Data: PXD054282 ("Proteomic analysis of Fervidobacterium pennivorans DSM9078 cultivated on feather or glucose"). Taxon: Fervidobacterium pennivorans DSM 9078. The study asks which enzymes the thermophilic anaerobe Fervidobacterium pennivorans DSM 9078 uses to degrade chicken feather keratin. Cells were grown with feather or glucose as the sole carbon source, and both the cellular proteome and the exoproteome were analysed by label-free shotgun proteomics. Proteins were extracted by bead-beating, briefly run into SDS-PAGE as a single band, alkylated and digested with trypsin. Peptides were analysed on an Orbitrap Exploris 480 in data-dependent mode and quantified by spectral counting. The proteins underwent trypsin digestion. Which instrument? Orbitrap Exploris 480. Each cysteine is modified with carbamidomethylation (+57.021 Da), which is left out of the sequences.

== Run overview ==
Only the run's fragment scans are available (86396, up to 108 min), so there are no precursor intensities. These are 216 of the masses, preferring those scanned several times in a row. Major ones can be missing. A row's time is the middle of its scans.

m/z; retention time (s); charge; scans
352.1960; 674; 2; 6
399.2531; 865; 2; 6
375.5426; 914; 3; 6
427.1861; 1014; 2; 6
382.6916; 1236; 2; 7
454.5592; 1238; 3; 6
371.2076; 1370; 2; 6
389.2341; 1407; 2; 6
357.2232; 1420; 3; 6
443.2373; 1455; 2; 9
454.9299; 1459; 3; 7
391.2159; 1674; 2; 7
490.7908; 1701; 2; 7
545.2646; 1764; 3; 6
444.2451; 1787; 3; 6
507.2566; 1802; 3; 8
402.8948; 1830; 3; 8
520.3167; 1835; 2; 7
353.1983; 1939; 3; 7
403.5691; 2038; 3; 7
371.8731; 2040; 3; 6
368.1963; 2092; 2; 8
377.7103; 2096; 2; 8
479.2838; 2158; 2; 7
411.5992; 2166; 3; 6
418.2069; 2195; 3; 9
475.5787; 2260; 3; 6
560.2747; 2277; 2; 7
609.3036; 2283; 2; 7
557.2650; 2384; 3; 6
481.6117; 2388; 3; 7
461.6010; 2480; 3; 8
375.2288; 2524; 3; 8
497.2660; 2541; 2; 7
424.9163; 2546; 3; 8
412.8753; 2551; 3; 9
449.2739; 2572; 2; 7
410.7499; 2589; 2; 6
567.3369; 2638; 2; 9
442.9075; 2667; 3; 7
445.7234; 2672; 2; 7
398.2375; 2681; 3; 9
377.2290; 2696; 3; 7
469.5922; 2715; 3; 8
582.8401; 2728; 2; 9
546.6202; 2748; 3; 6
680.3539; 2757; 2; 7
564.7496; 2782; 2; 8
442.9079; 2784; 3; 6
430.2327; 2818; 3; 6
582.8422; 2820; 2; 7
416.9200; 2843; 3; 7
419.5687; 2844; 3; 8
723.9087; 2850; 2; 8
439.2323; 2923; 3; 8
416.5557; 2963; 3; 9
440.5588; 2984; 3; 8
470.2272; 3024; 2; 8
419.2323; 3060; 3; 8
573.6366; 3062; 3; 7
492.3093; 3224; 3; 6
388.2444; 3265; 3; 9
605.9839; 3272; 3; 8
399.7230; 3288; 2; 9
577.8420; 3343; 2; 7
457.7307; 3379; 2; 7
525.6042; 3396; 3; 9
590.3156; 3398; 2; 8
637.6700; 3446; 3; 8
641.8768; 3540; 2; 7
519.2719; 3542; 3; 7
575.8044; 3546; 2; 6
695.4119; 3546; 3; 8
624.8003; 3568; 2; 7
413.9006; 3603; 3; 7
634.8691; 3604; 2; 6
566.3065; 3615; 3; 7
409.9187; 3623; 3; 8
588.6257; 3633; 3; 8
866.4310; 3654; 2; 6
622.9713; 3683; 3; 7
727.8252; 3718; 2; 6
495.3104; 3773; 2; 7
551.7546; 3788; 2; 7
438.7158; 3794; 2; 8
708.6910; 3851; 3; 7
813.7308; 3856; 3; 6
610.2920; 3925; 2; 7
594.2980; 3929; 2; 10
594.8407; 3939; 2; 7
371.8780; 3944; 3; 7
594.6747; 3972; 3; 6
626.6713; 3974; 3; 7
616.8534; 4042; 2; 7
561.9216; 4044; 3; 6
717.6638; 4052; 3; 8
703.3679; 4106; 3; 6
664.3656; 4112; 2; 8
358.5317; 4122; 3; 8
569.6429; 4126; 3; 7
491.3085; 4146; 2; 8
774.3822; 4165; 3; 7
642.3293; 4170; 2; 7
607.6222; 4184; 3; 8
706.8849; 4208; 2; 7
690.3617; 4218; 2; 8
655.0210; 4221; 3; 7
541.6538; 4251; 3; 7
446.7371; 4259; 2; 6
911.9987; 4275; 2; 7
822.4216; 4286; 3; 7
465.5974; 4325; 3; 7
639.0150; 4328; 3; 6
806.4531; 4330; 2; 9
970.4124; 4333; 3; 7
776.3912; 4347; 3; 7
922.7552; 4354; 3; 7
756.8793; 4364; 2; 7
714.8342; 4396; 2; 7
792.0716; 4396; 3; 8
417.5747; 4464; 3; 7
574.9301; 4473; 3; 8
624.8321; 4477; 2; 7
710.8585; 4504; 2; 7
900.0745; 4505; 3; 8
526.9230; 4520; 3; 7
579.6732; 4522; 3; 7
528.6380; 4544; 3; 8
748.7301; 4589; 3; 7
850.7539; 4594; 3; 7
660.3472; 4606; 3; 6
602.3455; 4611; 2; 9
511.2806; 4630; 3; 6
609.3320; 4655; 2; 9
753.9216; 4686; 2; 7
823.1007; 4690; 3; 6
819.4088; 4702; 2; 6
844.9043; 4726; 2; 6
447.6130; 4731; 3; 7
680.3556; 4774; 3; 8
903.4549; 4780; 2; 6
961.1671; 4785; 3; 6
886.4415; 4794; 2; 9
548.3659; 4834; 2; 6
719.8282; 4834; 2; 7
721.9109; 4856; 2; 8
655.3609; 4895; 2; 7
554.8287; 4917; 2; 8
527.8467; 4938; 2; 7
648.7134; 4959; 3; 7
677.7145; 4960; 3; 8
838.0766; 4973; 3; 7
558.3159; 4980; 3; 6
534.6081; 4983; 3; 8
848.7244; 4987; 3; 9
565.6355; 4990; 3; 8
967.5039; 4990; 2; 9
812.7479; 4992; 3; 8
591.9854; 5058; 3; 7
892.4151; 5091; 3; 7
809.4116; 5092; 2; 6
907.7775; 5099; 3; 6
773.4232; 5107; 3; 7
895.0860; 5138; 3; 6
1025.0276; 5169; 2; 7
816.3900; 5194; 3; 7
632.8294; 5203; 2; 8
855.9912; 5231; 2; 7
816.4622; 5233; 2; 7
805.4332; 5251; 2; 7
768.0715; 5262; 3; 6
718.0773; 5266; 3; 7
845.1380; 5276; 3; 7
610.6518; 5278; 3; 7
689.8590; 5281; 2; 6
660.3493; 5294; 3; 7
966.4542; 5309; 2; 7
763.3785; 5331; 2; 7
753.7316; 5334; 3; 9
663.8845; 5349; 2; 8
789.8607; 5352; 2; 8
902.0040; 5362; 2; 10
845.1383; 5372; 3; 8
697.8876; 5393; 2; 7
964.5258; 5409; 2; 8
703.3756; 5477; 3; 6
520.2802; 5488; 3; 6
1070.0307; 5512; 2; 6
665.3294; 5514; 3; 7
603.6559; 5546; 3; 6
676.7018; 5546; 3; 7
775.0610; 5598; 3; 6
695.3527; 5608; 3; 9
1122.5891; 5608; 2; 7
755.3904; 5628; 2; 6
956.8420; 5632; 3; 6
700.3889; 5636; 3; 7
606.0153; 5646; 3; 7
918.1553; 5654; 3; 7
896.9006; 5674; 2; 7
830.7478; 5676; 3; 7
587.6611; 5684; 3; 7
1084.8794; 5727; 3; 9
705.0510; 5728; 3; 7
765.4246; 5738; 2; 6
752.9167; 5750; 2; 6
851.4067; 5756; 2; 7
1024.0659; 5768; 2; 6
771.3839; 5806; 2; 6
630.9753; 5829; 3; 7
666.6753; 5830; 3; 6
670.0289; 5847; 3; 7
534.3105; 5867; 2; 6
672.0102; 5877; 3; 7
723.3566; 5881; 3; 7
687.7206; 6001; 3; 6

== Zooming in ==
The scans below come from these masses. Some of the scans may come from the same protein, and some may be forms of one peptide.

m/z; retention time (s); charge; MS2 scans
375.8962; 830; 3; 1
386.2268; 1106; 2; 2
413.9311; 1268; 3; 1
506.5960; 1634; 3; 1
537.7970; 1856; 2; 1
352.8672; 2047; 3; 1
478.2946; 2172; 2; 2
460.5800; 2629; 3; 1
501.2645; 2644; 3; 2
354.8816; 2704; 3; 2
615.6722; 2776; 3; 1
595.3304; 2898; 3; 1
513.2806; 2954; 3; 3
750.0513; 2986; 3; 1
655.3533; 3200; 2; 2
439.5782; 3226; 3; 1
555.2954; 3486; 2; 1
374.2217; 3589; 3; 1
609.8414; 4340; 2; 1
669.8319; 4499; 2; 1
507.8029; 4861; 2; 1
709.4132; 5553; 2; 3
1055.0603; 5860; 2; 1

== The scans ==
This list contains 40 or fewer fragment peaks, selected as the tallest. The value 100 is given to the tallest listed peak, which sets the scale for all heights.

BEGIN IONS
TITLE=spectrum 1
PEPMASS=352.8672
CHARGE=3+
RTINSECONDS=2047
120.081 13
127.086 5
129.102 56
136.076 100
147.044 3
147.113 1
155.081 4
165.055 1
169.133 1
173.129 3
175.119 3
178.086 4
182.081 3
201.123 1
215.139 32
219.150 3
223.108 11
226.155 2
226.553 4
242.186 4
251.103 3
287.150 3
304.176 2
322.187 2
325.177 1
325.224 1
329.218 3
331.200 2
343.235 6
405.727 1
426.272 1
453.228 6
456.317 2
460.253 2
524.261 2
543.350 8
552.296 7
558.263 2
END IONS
Ions assigned: y1 at 147.113 | y6 2+ at 405.727 | y1-H2O at 129.102 | a2 at 219.150 | imm(F) at 120.081 | imm(Y) at 136.076
Sequence: FVPQKYFK
Chance of being right: 75%
Other possibilities: other, probability 25%

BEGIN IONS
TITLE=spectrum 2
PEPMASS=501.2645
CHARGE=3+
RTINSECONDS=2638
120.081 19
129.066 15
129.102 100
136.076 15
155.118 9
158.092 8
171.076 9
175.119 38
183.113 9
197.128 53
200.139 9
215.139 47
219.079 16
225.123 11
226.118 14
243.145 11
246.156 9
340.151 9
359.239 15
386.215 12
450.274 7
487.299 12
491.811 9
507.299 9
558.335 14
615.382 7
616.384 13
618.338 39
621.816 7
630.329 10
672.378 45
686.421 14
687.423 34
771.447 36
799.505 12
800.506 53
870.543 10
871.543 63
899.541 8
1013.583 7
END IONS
Ions assigned: y1 at 175.119 | y2 at 246.156 | y3 at 359.239 | y4 at 487.299 | y5 at 558.335 | y6 at 672.378 | y7 at 771.447 | y8 at 899.541 | y8 2+ at 450.274 | y9 at 1013.583 | y9 2+ at 507.299 | y11 2+ at 630.329 | y1-NH3 at 158.092 | y11-NH3 2+ at 621.816 | b2-H2O at 225.123 | b3-H2O at 340.151 | a2 at 215.139
Sequence: EIDMNKVNAQLAR
Chance of being right: 99%
Likely interfering peptide: KAIADILVR (2+), giving b2 at 200.139 | y5 at 615.382 | y6 at 686.421 | y7 at 799.505 | y8 at 870.543

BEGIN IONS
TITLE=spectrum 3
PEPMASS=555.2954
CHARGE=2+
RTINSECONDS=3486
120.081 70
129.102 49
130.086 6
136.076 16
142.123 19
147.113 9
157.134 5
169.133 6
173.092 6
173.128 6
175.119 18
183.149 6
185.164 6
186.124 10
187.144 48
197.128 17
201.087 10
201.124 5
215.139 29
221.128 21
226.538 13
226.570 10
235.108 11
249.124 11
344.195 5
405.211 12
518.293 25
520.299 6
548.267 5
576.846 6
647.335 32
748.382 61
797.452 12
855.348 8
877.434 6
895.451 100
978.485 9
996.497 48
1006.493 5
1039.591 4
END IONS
Ions assigned: y1 at 175.119 | y3 at 405.211 | y4 at 518.293 | y5 at 647.335 | y6 at 748.382 | y7 at 895.451 | y8 at 996.497 | b2 at 215.139 | y7-H2O at 877.434 | y8-H2O at 978.485 | b2-H2O at 197.128 | b3-H2O at 344.195 | a2 at 187.144 | int. TF-CO at 221.128 | int. TF at 249.124 | imm(F) at 120.081
Sequence: ITFTEITER
Chance of being right: 99%

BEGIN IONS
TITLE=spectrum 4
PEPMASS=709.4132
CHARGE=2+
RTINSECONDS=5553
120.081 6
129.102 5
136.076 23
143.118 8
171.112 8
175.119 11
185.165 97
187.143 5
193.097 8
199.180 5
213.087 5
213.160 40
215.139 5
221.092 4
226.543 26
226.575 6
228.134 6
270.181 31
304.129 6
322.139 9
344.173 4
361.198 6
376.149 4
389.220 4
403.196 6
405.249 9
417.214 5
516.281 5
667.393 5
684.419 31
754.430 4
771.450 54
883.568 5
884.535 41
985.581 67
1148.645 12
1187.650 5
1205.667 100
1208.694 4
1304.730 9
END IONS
Ions assigned: y1 at 175.119 | y2 at 361.198 | y5 at 684.419 | y6 at 771.450 | y7 at 884.535 | y8 at 985.581 | y9 at 1148.645 | y10 at 1205.667 | y11 at 1304.730 | b2 at 213.160 | b3 at 270.181 | y2-NH3 at 344.173 | y5-NH3 at 667.393 | y6-NH3 at 754.430 | y10-H2O at 1187.650 | b5-H2O at 516.281 | a2 at 185.165 | int. TI-CO at 187.143 | int. GY-CO at 193.097 | int. TI at 215.139 | int. GY at 221.092 | int. GYT-H2O at 304.129 | int. GYT at 322.139 | imm(Y) at 136.076
Sequence: IVGYTISPLLWR
Chance of being right: 99%

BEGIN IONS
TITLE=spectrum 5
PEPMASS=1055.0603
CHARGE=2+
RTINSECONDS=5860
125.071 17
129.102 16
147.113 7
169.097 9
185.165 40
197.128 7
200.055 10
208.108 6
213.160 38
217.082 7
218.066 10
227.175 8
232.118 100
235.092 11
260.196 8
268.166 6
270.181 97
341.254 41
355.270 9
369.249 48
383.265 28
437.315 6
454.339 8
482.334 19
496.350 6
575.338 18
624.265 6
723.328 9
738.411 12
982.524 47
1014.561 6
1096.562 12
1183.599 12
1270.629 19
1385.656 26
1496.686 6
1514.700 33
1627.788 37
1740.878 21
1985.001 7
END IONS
Ions assigned: y1 at 147.113 | y2 at 260.196 | y5 at 575.338 | y8 at 982.524 | y9 at 1096.562 | y10 at 1183.599 | y11 at 1270.629 | y12 at 1385.656 | y13 at 1514.700 | y14 at 1627.788 | y15 at 1740.878 | b2 at 213.160 | b3 at 270.181 | b4 at 369.249 | b5 at 482.334 | y1-H2O at 129.102 | y3-H2O at 341.254 | y13-H2O at 1496.686 | a2 at 185.165 | a5 at 454.339 | int. SE at 217.082 | int. IL at 227.175 | int. IGVI at 383.265 | int. PFYSE at 624.265
Sequence: VIGVILEDSSNPFYSEVLK
Chance of being right: 99%

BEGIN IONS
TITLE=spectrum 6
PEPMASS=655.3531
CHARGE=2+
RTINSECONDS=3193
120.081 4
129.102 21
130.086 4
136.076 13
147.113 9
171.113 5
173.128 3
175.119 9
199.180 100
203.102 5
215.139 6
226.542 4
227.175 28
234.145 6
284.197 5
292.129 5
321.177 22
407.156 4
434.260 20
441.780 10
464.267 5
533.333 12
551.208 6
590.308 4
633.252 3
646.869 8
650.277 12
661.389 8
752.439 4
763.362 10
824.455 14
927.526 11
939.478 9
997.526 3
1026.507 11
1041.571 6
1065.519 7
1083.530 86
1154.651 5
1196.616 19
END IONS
Ions assigned: y1 at 147.113 | y2 at 234.145 | y3 at 321.177 | y4 at 434.260 | y5 at 533.333 | y6 at 661.389 | y7 at 824.455 | y8 at 939.478 | y9 at 1026.507 | y10 at 1083.530 | y11 at 1196.616 | b2 at 227.175 | b3 at 284.197 | y1-H2O at 129.102 | y1-NH3 at 130.086 | y10-H2O at 1065.519 | a2 at 199.180 | int. LG at 171.113 | int. YQ at 292.129 | int. DYQ at 407.156 | imm(Y) at 136.076
Sequence: ILGSDYQVISSK
Chance of being right: 99%

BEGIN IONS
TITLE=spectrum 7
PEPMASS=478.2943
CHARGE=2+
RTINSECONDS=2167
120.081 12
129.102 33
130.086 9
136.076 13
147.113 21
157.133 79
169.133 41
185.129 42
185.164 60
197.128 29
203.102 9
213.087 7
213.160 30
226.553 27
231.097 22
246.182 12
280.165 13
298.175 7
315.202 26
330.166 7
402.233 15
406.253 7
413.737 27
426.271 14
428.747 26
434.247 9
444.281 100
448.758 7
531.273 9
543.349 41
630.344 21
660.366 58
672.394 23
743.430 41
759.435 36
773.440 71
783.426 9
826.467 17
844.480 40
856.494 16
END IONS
Ions assigned: y1 at 147.113 | y3 at 315.202 | y4 at 402.233 | y5 at 531.273 | y6 at 630.344 | y7 at 743.430 | b2 at 213.160 | y1-H2O at 129.102 | y1-NH3 at 130.086 | y3-NH3 at 298.175 | a2 at 185.164
Sequence: VIIVESPAK
Chance of being right: 99%
Likely interfering peptide: LATEVPTVK (2+), giving b2 at 185.129 | y2 at 246.182 | y4 at 444.281 | y5 at 543.349 | y6 at 672.394 | y7 at 773.440 | y8 at 844.480

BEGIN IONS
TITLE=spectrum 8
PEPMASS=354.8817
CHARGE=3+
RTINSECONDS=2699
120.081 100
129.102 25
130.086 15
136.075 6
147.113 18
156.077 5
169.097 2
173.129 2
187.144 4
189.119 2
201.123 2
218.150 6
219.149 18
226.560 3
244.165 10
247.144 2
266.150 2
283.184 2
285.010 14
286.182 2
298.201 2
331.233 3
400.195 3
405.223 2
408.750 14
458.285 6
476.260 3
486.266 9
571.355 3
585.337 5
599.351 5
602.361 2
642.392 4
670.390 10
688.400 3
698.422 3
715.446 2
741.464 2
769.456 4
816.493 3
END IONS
Ions assigned: y1 at 147.113 | y2 at 218.150 | y3 at 331.233 | y5 at 602.361 | y6 at 715.446 | y7 at 816.493 | y7 2+ at 408.750 | y8 2+ at 458.285 | b2 at 247.144 | y1-H2O at 129.102 | y1-NH3 at 130.086 | y2-NH3 at 201.123 | y5-NH3 at 585.337 | y6-NH3 at 698.422 | a2 at 219.149 | int. TIRD at 486.266 | imm(F) at 120.081
Sequence: FVTIRDIAK
Chance of being right: 99%

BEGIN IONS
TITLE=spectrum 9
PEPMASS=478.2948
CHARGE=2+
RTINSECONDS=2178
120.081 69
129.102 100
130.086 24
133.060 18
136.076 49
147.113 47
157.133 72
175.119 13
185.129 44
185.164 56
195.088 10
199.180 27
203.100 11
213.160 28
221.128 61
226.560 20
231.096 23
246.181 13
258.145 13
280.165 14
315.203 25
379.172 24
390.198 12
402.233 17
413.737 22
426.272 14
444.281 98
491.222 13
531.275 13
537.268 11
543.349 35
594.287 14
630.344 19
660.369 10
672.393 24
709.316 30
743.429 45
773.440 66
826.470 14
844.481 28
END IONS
Same precursor as scan 7 and at about the same time. The peaks in common include that scan's b2, y1, y3, y4, y5, y6 and y7.
Ions assigned: y1 at 147.113 | y3 at 315.203 | y4 at 402.233 | y5 at 531.275 | y6 at 630.344 | y7 at 743.429 | b2 at 213.160 | y1-H2O at 129.102 | y1-NH3 at 130.086 | a2 at 185.164
Sequence: VIIVESPAK
Chance of being right: 99%
Likely interfering peptide: LATEVPTVK (2+), giving b2 at 185.129 | y2 at 246.181 | y4 at 444.281 | y5 at 543.349 | y6 at 672.393 | y7 at 773.440 | y8 at 844.481

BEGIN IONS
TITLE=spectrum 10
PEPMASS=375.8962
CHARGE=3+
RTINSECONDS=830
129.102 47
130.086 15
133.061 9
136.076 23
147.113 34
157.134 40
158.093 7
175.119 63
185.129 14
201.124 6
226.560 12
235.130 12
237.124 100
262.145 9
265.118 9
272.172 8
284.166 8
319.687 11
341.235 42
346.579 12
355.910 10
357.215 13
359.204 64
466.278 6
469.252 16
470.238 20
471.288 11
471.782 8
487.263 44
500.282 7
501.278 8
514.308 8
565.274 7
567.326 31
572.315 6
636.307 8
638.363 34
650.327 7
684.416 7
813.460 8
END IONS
Ions assigned: y1 at 175.119 | y2 at 272.172 | y4 at 514.308 | y6 at 684.416 | y7 at 813.460 | b2 at 185.129 | y1-NH3 at 158.093 | a2 at 157.134
Sequence: AIKEAVKNPR
Chance of being right: 99%

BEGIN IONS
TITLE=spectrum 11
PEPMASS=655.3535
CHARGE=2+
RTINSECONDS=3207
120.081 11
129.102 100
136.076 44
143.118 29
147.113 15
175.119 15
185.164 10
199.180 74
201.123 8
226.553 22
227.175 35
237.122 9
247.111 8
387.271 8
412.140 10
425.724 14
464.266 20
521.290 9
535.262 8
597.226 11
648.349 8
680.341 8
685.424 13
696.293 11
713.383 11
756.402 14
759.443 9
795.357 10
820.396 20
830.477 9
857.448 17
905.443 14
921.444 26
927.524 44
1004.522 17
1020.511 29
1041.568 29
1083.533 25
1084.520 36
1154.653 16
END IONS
Same precursor as scan 6 and at about the same time. Shared peaks include that scan's b2, y1 and y10.
Ions assigned: y1 at 147.113 | y10 at 1083.533 | b2 at 227.175 | y1-H2O at 129.102 | a2 at 199.180 | imm(Y) at 136.076
Sequence: ILGSDYQVISSK
Chance of being right: 60%
Other possibilities: other, probability 40%

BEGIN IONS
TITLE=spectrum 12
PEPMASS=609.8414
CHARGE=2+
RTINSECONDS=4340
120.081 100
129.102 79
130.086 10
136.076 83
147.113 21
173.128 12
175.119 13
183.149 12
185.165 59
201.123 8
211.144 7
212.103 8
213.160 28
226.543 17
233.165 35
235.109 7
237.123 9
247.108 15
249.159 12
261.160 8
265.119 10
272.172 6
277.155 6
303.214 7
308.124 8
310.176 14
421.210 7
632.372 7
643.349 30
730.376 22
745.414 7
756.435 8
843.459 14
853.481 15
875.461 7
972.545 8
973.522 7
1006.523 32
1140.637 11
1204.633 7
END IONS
Ions assigned: y1 at 147.113 | y2 at 310.176 | y5 at 643.349 | y6 at 730.376 | y7 at 843.459 | y8 at 1006.523 | b2 at 213.160 | y1-H2O at 129.102 | y1-NH3 at 130.086 | a2 at 185.165 | int. LS-CO at 173.128 | int. LS at 201.123 | int. YL-CO at 249.159 | int. YL at 277.155 | int. SGY at 308.124 | int. YLSG at 421.210 | imm(Y) at 136.076
Sequence: IVYLSGYLYK
Chance of being right: 99%

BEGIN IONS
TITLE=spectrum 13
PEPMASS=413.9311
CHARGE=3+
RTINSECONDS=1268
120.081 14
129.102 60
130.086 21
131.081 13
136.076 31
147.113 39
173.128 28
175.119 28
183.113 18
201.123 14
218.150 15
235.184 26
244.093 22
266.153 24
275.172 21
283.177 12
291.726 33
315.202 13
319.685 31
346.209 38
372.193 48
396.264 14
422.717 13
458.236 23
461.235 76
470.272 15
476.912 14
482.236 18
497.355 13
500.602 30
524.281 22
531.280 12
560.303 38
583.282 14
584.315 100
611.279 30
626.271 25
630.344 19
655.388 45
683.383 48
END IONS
Against scan 9, the neutral mass is about 284.20 Da heavier. The peaks in common include that scan's y1, y3, y5 and y6. Moved by the same mass: that scan's b2 to 497.355 (b4 here).
Ions assigned: y1 at 147.113 | y2 at 218.150 | y3 at 315.202 | y5 at 531.280 | y6 at 630.344 | b4 at 497.355 | y1-H2O at 129.102 | y1-NH3 at 130.086 | y2-NH3 at 201.123
Sequence: RKVIIVESPAK
Chance of being right: 90%
Likely interfering peptide: LREANVVDAGAK (3+), giving y3 at 275.172 | y4 at 346.209 | y5 at 461.235 | b4 at 470.272 | y6 at 560.303 | b5 at 584.315 | b6 at 683.383

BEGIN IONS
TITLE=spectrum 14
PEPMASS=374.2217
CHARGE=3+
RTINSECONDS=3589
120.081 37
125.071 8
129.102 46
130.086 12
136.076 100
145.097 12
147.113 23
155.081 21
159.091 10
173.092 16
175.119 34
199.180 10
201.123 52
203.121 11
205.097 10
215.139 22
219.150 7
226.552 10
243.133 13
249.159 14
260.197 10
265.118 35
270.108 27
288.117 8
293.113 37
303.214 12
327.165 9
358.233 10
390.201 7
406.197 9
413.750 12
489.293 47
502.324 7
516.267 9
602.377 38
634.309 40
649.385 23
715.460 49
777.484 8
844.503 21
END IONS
Ions assigned: y1 at 175.119 | y2 at 303.214 | y3 at 489.293 | y4 at 602.377 | y5 at 715.460 | y5 2+ at 358.233 | y6 at 844.503 | b3 at 406.197 | y6-H2O 2+ at 413.750 | a2 at 249.159 | int. EL-CO at 215.139 | int. EL at 243.133 | int. YE-CO at 265.118 | int. YE at 293.113 | imm(Y) at 136.076 | imm(W) at 159.091
Sequence: LYELIWKR
Chance of being right: 99%

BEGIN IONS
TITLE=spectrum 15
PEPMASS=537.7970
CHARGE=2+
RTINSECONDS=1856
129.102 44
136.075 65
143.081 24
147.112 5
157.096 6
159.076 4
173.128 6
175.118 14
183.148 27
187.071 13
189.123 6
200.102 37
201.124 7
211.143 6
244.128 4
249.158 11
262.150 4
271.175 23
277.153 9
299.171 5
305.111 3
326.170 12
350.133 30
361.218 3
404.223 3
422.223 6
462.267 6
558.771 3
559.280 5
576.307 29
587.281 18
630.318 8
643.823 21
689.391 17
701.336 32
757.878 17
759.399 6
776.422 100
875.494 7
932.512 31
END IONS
Ions assigned: y1 at 175.118 | y2 at 262.150 | y3 at 361.218 | y4 at 462.267 | y5 at 576.307 | y6 at 689.391 | y7 at 776.422 | y8 at 875.494 | y9 at 932.512 | b2 at 143.081 | b3 at 200.102 | b4 at 299.171 | y5-NH3 at 559.280 | y7-NH3 at 759.399 | a4 at 271.175 | int. GV-CO at 129.102 | int. GV at 157.096 | int. SI-CO at 173.128 | int. SI at 201.124 | int. GVS at 244.128
Sequence: AAGVSINTVSR
Chance of being right: 99%

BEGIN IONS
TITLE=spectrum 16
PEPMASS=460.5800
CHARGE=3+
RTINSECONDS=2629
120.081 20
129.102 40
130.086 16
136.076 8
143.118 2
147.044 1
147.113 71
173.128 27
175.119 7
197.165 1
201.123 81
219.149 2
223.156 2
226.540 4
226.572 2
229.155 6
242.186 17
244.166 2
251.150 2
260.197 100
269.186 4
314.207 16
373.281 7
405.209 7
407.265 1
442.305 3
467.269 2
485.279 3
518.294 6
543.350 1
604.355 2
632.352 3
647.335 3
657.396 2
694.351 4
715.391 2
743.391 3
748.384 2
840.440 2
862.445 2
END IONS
Against scan 3, this peptide measures about 270.14 Da heavier. Shared peaks include scan 3's y1, y3, y4, y5 and y6. Shifted by that mass: scan 3's b2 to 485.279 (b4 here).
Ions assigned: y1 at 175.119 | y3 at 405.209 | y4 at 518.294 | y5 at 647.335 | y6 at 748.384 | b4 at 485.279 | b5 at 632.352 | b7 at 862.445 | b4-H2O at 467.269 | b6-H2O at 715.391 | a5 at 604.355 | imm(F) at 120.081
Sequence: NRITFTEITER
Chance of being right: 90%

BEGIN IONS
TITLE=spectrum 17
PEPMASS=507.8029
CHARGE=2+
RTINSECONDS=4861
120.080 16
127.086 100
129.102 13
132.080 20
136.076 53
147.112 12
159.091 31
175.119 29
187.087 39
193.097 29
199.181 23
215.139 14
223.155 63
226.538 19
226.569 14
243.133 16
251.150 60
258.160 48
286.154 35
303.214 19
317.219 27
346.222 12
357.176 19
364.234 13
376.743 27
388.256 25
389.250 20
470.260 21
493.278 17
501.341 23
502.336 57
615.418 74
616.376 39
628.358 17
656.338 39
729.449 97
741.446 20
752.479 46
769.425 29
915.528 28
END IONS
Ions assigned: y1 at 147.112 | y3 at 317.219 | y4 at 388.256 | y5 at 501.341 | y6 at 616.376 | y7 at 729.449 | y8 at 915.528 | b2 at 286.154 | y1-H2O at 129.102 | a2 at 258.160 | int. DIAG at 357.176 | imm(W) at 159.091
Sequence: VWIDIAGLK
Chance of being right: 99%
Likely interfering peptide: HLIEYLHLLTLR (3+), giving y1 at 175.119 | b2 at 251.150 | b3 at 364.234 | y3 at 389.250 | b4 at 493.278 | y4 at 502.336 | y5 at 615.418 | b5 at 656.338 | y6 at 752.479 | b6 at 769.425

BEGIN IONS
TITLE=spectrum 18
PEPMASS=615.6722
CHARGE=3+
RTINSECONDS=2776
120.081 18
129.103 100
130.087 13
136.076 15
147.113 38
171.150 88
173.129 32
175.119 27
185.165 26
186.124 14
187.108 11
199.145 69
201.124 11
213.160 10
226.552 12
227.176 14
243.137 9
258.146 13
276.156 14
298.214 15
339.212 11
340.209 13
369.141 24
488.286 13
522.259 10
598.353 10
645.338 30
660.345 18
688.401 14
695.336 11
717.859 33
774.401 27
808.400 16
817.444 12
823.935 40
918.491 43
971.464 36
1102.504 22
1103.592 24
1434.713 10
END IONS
Ions assigned: no assignments
Sequence: no confident match

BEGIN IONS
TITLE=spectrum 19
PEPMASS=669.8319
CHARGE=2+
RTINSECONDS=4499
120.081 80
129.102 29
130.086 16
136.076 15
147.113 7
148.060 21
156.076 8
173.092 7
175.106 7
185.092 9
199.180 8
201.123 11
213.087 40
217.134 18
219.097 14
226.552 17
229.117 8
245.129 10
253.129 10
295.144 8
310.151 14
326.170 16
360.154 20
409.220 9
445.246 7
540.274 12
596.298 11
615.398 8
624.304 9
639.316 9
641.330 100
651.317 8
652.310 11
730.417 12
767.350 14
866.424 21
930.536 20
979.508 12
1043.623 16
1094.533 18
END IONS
Ions assigned: y1 at 148.060 | y2 at 219.097 | y7 at 767.350 | y8 at 866.424 | y9 at 979.508 | y10 at 1094.533 | b2 at 245.129 | b3 at 360.154 | a2 at 217.134 | int. PDI at 326.170 | imm(F) at 120.081
Sequence: FPDIVDKGFTAE
Chance of being right: 99%

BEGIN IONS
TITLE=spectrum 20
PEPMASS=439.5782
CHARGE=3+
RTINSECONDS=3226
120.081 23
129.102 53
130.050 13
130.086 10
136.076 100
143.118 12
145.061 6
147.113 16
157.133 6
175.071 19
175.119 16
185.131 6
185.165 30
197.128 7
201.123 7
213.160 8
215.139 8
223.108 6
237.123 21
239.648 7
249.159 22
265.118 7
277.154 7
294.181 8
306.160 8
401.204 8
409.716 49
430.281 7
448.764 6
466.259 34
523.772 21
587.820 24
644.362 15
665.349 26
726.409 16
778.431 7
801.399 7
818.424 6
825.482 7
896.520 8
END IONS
Ions assigned: y1 at 147.113 | y6 at 726.409 | y7 at 825.482 | y8 at 896.520 | y8 2+ at 448.764 | b2 at 145.061 | y1-H2O at 129.102 | y1-NH3 at 130.086 | imm(Y) at 136.076
Sequence: GSYLAVSHLIEK
Chance of being right: 90%

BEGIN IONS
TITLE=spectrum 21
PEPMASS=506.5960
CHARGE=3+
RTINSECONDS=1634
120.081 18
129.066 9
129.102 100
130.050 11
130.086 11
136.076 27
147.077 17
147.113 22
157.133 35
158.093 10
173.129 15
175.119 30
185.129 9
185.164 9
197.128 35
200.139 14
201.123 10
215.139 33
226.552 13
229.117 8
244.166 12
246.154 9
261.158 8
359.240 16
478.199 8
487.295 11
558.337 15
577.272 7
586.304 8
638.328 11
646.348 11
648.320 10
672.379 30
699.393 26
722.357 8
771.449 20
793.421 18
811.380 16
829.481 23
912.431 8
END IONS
Relative to scan 2, the neutral mass is about 15.99 Da heavier. Shared peaks include that scan's y1, y2, y3, y4, y5, y6 and y7. Moved by the same mass, divided by the ion's charge: that scan's y11 2+ to 638.328.
Ions assigned: y1 at 175.119 | y2 at 246.154 | y3 at 359.240 | y4 at 487.295 | y5 at 558.337 | y6 at 672.379 | y7 at 771.449 | y11 2+ at 638.328 | y1-NH3 at 158.093 | a2 at 215.139
Sequence: EIDM[Oxidation]NKVNAQLAR
Chance of being right: 99%

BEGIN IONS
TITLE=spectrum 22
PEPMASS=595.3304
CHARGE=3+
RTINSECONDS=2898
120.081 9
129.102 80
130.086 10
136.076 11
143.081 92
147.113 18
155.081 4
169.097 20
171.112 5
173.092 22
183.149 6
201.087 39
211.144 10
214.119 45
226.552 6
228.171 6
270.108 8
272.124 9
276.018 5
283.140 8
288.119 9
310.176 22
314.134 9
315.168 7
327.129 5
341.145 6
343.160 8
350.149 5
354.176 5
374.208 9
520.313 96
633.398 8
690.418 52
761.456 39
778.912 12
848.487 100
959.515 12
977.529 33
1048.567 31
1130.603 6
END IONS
Ions assigned: y1 at 147.113 | y10 at 1130.603 | y14 2+ at 778.912 | b2 at 228.171 | y1-H2O at 129.102 | y1-NH3 at 130.086 | b2-NH3 at 211.144
Sequence: VKPTDINEDIAKDVVK
Chance of being right: 60%
Other possibilities: other, probability 40%
Likely interfering peptide: AAAESAGLPLYK (2+), giving b2 at 143.081 | b3 at 214.119 | y2 at 310.176 | b4 at 343.160 | y4 at 520.313 | y5 at 633.398 | y6 at 690.418 | y7 at 761.456 | y8 at 848.487 | y9 at 977.529 | y10 at 1048.567

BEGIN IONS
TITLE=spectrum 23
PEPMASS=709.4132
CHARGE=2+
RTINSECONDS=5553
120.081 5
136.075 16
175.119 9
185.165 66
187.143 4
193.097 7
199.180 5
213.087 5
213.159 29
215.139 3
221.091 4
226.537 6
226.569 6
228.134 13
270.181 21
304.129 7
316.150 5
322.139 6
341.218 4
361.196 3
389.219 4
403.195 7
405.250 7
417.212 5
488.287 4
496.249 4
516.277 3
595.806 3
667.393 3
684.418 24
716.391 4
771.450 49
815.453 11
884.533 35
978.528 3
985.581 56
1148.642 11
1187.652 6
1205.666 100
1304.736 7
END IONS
Same precursor as scan 4 and at about the same time. Shared peaks include scan 4's y2, y5, y6, y7, y8, y9, y10 and y11.
Ions assigned: y1 at 175.119 | y2 at 361.196 | y5 at 684.418 | y6 at 771.450 | y7 at 884.533 | y8 at 985.581 | y9 at 1148.642 | y10 at 1205.666 | y11 at 1304.736 | b2 at 213.159 | b3 at 270.181 | y5-NH3 at 667.393 | y10-H2O at 1187.652 | b5-H2O at 516.277 | b7-H2O at 716.391 | a2 at 185.165 | int. TI-CO at 187.143 | int. GY-CO at 193.097 | int. TI at 215.139 | int. GY at 221.091 | int. GYT-H2O at 304.129 | int. GYT at 322.139 | imm(Y) at 136.075
Sequence: IVGYTISPLLWR
Chance of being right: 99%

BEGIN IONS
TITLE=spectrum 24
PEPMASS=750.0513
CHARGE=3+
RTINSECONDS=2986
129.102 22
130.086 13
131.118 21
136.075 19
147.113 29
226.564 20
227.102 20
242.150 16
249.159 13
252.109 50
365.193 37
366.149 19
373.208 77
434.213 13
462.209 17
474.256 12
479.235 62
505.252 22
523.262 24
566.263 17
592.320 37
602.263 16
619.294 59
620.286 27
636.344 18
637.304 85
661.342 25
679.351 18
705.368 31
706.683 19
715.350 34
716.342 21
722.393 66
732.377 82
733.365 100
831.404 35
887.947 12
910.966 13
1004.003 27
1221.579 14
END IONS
Ions assigned: y1 at 147.113 | y3 at 373.208 | y4 at 474.256 | y15 2+ at 910.966 | y17 2+ at 1004.003 | b2 at 242.150 | b14 2+ at 831.404 | b15 2+ at 887.947 | y1-H2O at 129.102 | y1-NH3 at 130.086
Sequence: IQDAHECIRPVDINITPEK
Chance of being right: 90%

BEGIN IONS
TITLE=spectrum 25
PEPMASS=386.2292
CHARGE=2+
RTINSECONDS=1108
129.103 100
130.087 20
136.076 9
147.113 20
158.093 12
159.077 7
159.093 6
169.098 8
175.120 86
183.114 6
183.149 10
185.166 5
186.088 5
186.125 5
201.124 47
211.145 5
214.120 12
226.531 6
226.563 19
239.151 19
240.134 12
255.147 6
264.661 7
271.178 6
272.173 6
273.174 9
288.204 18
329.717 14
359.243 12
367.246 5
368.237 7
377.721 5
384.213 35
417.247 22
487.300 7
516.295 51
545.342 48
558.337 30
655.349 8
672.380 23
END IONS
Against scan 2, this peptide measures about 730.33 Da lighter. Recurring here: that scan's y1, y3, y4, y5 and y6.
Ions assigned: y1 at 175.120 | y3 at 359.243 | y4 at 487.300 | y5 at 558.337 | y6 at 672.380 | b2 at 214.120 | y1-NH3 at 158.093 | y6-NH3 at 655.349 | a2 at 186.125
Sequence: VNAQLAR
Chance of being right: 85%
Other possibilities: other, probability 15%

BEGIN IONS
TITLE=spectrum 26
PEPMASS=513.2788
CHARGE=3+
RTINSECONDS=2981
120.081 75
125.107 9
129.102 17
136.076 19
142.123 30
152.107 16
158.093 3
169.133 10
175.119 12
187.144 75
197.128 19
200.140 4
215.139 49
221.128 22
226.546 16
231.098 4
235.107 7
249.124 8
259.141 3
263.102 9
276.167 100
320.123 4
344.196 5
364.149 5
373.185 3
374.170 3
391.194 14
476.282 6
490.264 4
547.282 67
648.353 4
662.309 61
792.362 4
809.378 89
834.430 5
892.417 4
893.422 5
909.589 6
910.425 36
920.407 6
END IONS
Ions assigned: y1 at 175.119 | y4 at 476.282 | y8 at 834.430 | y12 2+ at 648.353 | y1-NH3 at 158.093 | a2 at 215.139 | imm(Y) at 136.076
Sequence: ELGYIKDATATSLR
Chance of being right: 90%
Likely interfering peptide: LTFDGVDTR (2+), giving y2 at 276.167 | y3 at 391.194 | y4 at 490.264 | y5 at 547.282 | y6 at 662.309 | y7 at 809.378 | y8 at 910.425

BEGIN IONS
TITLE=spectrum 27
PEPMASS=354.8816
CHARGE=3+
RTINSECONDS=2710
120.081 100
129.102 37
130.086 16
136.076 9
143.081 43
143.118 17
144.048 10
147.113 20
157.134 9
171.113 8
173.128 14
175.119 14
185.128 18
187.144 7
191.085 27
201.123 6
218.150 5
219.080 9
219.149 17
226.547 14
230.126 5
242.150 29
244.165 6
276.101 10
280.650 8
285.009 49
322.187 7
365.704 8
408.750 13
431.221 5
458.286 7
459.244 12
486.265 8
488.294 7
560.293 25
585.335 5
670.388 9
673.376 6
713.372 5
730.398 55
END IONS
The same precursor as scan 8 and at about the same time. The peaks in common include scan 8's y1, y2, y7 2+ and y8 2+.
Ions assigned: y1 at 147.113 | y2 at 218.150 | y7 2+ at 408.750 | y8 2+ at 458.286 | y1-H2O at 129.102 | y1-NH3 at 130.086 | y2-NH3 at 201.123 | y5-NH3 at 585.335 | a2 at 219.149 | int. TIRD at 486.265 | imm(F) at 120.081
Sequence: FVTIRDIAK
Chance of being right: 99%

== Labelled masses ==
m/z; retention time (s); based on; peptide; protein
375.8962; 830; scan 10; AIKEAVKNPR; topA
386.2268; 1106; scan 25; VNAQLAR; topA
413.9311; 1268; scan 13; RKVIIVESPAK; topA
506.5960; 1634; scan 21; EIDM[Oxidation]NKVNAQLAR; topA
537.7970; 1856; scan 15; AAGVSINTVSR; Transcriptional regulator (H9UBS0)
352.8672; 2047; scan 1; FVPQKYFK (uncertain); topA, if the peptide is right
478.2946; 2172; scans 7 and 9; VIIVESPAK; topA
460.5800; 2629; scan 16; NRITFTEITER; topA
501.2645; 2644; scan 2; EIDMNKVNAQLAR; topA
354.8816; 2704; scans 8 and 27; FVTIRDIAK; Transcriptional regulator (H9UBS0)
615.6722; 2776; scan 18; unknown; -
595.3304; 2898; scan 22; VKPTDINEDIAKDVVK (uncertain); topA, if the peptide is right
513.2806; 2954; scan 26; ELGYIKDATATSLR; Transcriptional regulator (H9UBS0)
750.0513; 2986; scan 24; IQDAHECIRPVDINITPEK; topA
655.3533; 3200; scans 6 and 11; ILGSDYQVISSK; topA
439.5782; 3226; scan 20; GSYLAVSHLIEK; Transcriptional regulator (H9UBS0)
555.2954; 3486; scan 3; ITFTEITER; topA
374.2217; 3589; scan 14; LYELIWKR; topA
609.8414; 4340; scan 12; IVYLSGYLYK; Transcriptional regulator (H9UBS0)
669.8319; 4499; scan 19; FPDIVDKGFTAE; topA
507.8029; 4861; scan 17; VWIDIAGLK; topA
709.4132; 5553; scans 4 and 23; IVGYTISPLLWR; topA
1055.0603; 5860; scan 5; VIGVILEDSSNPFYSEVLK; Transcriptional regulator (H9UBS0)

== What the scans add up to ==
- Scans 2, 3, 4, 6, 7, 9, 10, 13, 14, 16, 17, 19, 21, 23, 24 and 25: 13 peptides of DNA topoisomerase 1 (topA, H9UCV5). These scans cover residues 36-46, 53-64, 135-168, 174-185, 222-230, 369-387, 399-406 and 540-551 of its 706 residues. Scans 1, 11 and 22 may belong here too.
- Scans 5, 8, 12, 15, 20, 26 and 27: 6 peptides of Transcriptional regulator (Ferpe_0847, H9UBS0). These scans cover residues 4-23, 45-58, 64-82, 166-177 and 182-191 of its 332 residues.